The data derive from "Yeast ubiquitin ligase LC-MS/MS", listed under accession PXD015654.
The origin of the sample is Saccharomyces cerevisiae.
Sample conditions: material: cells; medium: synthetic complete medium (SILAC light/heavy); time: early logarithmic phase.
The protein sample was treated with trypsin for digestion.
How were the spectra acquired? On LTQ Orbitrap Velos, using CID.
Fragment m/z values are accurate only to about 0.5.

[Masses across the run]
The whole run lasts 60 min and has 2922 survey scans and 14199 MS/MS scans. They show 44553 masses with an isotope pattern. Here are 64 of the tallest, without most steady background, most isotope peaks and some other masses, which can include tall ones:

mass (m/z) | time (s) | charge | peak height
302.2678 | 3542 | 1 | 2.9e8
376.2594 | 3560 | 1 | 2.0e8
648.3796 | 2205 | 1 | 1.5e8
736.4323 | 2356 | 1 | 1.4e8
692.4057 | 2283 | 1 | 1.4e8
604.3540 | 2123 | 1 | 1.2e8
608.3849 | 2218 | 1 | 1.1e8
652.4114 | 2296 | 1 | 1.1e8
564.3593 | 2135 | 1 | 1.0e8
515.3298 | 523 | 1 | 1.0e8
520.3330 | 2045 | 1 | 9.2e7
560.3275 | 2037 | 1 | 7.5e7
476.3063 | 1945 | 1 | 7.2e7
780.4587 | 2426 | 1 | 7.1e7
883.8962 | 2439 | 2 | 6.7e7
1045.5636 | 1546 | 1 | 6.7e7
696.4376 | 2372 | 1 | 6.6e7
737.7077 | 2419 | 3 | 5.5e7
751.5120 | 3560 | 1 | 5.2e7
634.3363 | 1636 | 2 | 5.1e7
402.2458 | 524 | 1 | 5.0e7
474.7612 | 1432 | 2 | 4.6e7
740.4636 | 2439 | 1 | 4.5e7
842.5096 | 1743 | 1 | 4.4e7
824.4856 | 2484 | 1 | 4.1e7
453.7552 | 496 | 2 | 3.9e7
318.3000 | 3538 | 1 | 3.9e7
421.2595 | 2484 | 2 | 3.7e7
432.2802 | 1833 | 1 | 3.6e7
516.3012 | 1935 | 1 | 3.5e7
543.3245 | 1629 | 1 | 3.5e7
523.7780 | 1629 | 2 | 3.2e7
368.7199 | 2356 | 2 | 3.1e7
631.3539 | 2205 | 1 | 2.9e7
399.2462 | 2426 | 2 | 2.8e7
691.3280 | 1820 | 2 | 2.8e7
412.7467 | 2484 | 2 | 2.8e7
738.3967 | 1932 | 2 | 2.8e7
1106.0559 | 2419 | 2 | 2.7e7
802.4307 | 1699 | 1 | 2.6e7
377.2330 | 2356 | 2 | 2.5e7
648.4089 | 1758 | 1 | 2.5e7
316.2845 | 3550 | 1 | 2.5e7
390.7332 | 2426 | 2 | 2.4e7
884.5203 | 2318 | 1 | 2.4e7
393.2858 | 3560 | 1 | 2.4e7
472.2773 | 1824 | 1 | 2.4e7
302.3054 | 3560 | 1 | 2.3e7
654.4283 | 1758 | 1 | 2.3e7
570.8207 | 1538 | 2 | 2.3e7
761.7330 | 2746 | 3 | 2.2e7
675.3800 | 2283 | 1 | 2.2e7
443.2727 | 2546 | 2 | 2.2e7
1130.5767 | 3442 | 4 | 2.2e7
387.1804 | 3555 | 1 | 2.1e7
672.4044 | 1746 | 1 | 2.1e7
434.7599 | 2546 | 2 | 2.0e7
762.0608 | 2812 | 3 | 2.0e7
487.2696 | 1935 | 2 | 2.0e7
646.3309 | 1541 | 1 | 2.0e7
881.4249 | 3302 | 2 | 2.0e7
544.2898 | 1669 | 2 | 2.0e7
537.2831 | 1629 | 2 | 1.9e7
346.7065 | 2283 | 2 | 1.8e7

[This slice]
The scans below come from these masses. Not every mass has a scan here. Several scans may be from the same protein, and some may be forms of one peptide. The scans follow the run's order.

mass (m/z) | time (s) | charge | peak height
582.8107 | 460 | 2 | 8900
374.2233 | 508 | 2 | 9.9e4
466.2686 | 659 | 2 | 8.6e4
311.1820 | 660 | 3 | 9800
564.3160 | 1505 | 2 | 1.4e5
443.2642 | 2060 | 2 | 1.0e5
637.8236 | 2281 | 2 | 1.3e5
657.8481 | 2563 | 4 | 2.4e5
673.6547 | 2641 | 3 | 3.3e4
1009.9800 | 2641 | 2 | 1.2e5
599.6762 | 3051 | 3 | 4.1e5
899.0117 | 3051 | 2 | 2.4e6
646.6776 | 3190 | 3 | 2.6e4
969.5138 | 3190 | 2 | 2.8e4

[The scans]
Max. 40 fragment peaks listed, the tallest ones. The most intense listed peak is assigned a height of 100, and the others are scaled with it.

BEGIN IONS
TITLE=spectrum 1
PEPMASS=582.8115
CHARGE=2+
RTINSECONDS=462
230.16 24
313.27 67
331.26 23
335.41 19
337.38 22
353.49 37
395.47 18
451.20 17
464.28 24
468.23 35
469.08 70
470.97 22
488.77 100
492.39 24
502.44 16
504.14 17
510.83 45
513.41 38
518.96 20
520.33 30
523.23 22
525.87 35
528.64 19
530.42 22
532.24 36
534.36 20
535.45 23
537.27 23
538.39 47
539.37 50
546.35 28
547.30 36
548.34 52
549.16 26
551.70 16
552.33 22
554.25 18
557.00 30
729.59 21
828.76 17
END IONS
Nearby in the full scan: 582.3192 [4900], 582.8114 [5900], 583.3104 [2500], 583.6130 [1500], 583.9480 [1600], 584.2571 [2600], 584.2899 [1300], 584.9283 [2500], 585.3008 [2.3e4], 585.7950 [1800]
Peptide candidates:
1. SK(+6)DVTDSATTK(+6) (confidence 40%)
Marked peaks:
513.41 y5
729.59 y7
539.37 y10++
337.38 b3
537.27 b5

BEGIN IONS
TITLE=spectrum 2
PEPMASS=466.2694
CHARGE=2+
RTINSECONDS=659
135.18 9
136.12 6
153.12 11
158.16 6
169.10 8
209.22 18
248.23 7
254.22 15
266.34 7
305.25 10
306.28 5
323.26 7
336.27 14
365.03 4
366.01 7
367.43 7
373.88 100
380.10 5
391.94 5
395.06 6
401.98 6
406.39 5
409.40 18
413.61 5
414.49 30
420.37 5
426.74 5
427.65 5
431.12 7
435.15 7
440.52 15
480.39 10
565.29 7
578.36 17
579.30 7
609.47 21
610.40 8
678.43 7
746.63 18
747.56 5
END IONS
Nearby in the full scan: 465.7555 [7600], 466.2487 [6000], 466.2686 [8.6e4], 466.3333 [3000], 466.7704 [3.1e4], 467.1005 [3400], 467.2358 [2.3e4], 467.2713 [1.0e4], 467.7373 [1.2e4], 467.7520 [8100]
Peptide candidates:
1. NAHEILTK(+6) (confidence 99%)
Marked peaks:
153.12 y1
254.22 y2
367.43 y3
480.39 y4
609.47 y5
746.63 y6
373.88 y6++
409.40 y7++
323.26 b3
565.29 b5
678.43 b6
135.18 y1-H2O
169.10 b2-NH3
435.15 b4-NH3
158.16 a2
305.25 b3-H2O or y5++
610.40 y5 13C
747.56 y6 13C

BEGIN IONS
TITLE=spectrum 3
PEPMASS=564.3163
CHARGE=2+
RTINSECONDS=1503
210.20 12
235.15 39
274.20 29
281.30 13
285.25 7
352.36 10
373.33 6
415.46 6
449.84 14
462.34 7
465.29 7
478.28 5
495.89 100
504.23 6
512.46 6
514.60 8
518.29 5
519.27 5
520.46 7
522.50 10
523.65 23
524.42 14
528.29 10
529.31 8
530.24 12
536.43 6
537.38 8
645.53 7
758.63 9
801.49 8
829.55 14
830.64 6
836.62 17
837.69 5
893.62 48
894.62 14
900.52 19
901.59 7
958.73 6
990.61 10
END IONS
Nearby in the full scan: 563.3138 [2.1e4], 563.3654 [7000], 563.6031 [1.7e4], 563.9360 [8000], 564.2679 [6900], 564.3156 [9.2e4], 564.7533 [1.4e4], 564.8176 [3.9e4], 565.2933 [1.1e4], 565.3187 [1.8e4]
Peptide candidates:
1. HPGLGNSIAAGK(+6) (confidence 99%)
Marked peaks:
210.20 y2
281.30 y3
352.36 y4
465.29 y5
836.62 y9
893.62 y10
990.61 y11
495.89 y11++
235.15 b2
462.34 b5
274.20 b3-H2O
829.55 b9-H2O
900.52 b10-H2O
830.64 b9-H2O 13C
837.69 y9 13C
894.62 y10 13C

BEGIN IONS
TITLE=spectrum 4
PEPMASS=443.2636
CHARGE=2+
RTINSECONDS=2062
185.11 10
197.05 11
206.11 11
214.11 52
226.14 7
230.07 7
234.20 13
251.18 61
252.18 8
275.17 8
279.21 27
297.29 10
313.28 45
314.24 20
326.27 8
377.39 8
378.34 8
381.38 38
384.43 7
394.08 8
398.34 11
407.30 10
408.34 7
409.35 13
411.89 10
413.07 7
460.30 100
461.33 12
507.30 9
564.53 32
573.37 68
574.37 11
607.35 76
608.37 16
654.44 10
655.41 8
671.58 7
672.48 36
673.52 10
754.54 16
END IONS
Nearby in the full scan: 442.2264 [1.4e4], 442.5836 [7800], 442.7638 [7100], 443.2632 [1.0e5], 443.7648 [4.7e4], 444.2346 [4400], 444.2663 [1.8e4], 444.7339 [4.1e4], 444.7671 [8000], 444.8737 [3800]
Peptide candidates:
1. VNVLFQR(+10) (confidence 99%)
Marked peaks:
185.11 y1
460.30 y3
573.37 y4
672.48 y5
214.11 b2
654.44 y5-H2O
197.05 b2-NH3
409.35 b4-NH3
398.34 a4
313.28 y2 or b3
461.33 y3 13C
574.37 y4 13C
673.52 y5 13C

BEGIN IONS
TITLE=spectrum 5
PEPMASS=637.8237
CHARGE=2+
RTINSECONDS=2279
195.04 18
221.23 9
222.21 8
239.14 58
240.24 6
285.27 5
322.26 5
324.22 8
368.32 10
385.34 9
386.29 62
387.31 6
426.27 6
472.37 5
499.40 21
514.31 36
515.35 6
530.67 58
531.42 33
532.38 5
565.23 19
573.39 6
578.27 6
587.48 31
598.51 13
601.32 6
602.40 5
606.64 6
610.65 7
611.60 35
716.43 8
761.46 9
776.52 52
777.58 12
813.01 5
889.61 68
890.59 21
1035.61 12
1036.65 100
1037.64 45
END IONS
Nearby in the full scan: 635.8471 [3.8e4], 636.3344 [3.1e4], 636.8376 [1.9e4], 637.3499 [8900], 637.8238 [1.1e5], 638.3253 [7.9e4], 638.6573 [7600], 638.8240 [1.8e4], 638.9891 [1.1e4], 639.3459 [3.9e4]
Peptide candidates:
1. THFLFDETVR(+10) (confidence 95%)
Marked peaks:
385.34 y3
514.31 y4
776.52 y6
889.61 y7
1036.65 y8
587.48 y9++
239.14 b2
386.29 b3
499.40 b4
761.46 b6
221.23 b2-H2O
368.32 y3-NH3 or b3-H2O
387.31 b3 13C
515.35 y4 13C
777.58 y6 13C
1037.64 y8 13C

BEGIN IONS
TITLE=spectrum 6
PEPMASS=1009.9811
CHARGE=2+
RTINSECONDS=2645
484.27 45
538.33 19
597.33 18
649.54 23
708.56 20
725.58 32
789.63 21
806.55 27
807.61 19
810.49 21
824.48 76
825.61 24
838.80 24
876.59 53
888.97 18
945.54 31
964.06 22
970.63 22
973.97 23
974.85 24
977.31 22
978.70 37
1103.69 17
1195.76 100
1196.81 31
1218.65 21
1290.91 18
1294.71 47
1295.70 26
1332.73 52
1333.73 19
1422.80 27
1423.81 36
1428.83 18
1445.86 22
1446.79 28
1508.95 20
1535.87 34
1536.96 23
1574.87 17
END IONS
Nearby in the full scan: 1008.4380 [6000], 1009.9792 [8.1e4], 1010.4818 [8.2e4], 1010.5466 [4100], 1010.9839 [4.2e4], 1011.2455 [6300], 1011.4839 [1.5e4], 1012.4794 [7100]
Peptide candidates:
1. ELTTEIDNNIEQISSYK + a sodium ion in place of a proton (+21.982 Da) (site open) (confidence 90%)
Marked peaks:
484.27 y4
597.33 y5
725.58 y6
1195.76 y10
1423.81 y12
1574.87 y13
838.80 y14++
888.97 y15++
945.54 y16++
824.48 b7
1294.71 b11
1422.80 b12
1535.87 b13
708.56 y6-NH3
806.55 b7-H2O
825.61 b7 13C
1196.81 y10 13C
1295.70 b11 13C
1536.96 b13 13C

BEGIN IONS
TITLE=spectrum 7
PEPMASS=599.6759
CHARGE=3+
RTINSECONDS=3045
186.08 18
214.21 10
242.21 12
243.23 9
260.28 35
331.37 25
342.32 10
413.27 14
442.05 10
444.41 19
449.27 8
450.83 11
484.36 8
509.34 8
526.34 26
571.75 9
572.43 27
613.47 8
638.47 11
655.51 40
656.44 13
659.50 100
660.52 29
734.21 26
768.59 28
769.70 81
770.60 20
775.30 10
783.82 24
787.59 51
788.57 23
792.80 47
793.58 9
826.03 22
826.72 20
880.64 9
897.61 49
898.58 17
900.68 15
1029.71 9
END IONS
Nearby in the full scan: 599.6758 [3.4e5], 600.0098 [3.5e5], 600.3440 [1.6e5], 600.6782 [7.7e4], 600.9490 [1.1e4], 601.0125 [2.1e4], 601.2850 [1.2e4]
Peptide candidates:
1. NVQALEIELQSQLALK (confidence 99%)
Marked peaks:
260.28 y2
331.37 y3
444.41 y4
659.50 y6
787.59 y7
900.68 y8
450.83 y8++
1029.71 y9
792.80 y14++
214.21 b2
342.32 b3
413.27 b4
526.34 b5
655.51 b6
768.59 b7
897.61 b8
449.27 b8++
613.47 b11++
734.21 b13++
769.70 b14++
826.03 b15++
242.21 y2-H2O
442.05 y8-H2O++
509.34 b5-NH3
638.47 b6-NH3
656.44 b6 13C
660.52 y6 13C
788.57 y7 13C
898.58 b8 13C

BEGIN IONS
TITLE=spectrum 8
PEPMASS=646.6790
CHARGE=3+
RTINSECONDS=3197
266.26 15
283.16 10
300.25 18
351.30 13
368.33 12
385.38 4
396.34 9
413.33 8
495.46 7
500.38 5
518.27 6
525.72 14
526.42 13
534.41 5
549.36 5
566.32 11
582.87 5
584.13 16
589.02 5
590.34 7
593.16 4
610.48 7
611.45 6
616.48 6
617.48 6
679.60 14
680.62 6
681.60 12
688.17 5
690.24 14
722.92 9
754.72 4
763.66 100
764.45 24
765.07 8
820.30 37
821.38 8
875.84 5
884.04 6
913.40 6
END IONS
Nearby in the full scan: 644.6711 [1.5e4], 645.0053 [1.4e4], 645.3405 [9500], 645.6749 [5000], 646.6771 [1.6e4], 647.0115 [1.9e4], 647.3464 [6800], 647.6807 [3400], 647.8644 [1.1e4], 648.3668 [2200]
Peptide candidates:
1. GNQIFQSLHSFLANDLK(+6) (confidence 99%)
Marked peaks:
266.26 y2
495.46 y4
566.32 y5
679.60 y6
525.72 y9++
351.30 y9+++
690.24 y12++
763.66 y13++
820.30 y14++
884.04 y15++
300.25 b3
413.33 b4
549.36 y5-NH3
283.16 b3-NH3
396.34 b4-NH3
680.62 y6 13C

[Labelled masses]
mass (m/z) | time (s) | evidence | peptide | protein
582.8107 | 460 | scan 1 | SK(+6)DVTDSATTK(+6) (only a guess) | STM1, if the peptide is right
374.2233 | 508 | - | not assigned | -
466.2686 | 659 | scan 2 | NAHEILTK(+6) | YNR021W
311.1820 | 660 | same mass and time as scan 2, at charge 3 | NAHEILTK(+6) | YNR021W
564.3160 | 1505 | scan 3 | HPGLGNSIAAGK(+6) | DCS1
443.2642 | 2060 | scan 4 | VNVLFQR(+10) | YMR027W
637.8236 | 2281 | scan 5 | THFLFDETVR(+10) | DCS1 (or a close relative)
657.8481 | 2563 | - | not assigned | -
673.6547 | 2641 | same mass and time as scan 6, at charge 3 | ELTTEIDNNIEQISSYK and a sodium ion in place of a proton (+21.982 Da), position not fixed by the fragments | KRT10 of Homo sapiens (or a close relative), a contaminant
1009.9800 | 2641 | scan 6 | ELTTEIDNNIEQISSYK plus a sodium ion in place of a proton (+21.982 Da), site not determined | KRT10 of Homo sapiens (or a close relative), a contaminant
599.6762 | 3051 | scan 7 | NVQALEIELQSQLALK | KRT10 of Homo sapiens (or a close relative), a contaminant
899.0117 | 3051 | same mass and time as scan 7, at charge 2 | NVQALEIELQSQLALK | KRT10 of Homo sapiens (or a close relative), a contaminant
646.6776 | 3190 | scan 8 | GNQIFQSLHSFLANDLK(+6) | YNR021W
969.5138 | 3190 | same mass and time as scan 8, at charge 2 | GNQIFQSLHSFLANDLK(+6) | YNR021W

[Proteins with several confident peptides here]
- Scans 2 and 8: 2 peptides of UPF0674 endoplasmic reticulum membrane protein YNR021W (YNR021W, P53723). These scans cover residues 73-89 and 183-190 of its 404 residues.
- Scans 3 and 5: 2 peptides of m7GpppX diphosphatase (DCS1, Q06151). These scans cover residues 48-57 and 276-287 of its 350 residues. 1 of the peptides could also come from a close relative.
- Scans 6 and 7: 2 peptides of Keratin, type I cytoskeletal 10 (KRT10, P13645, Homo sapiens), a common contaminant. These scans cover residues 346-362 and 371-386 of its 584 residues.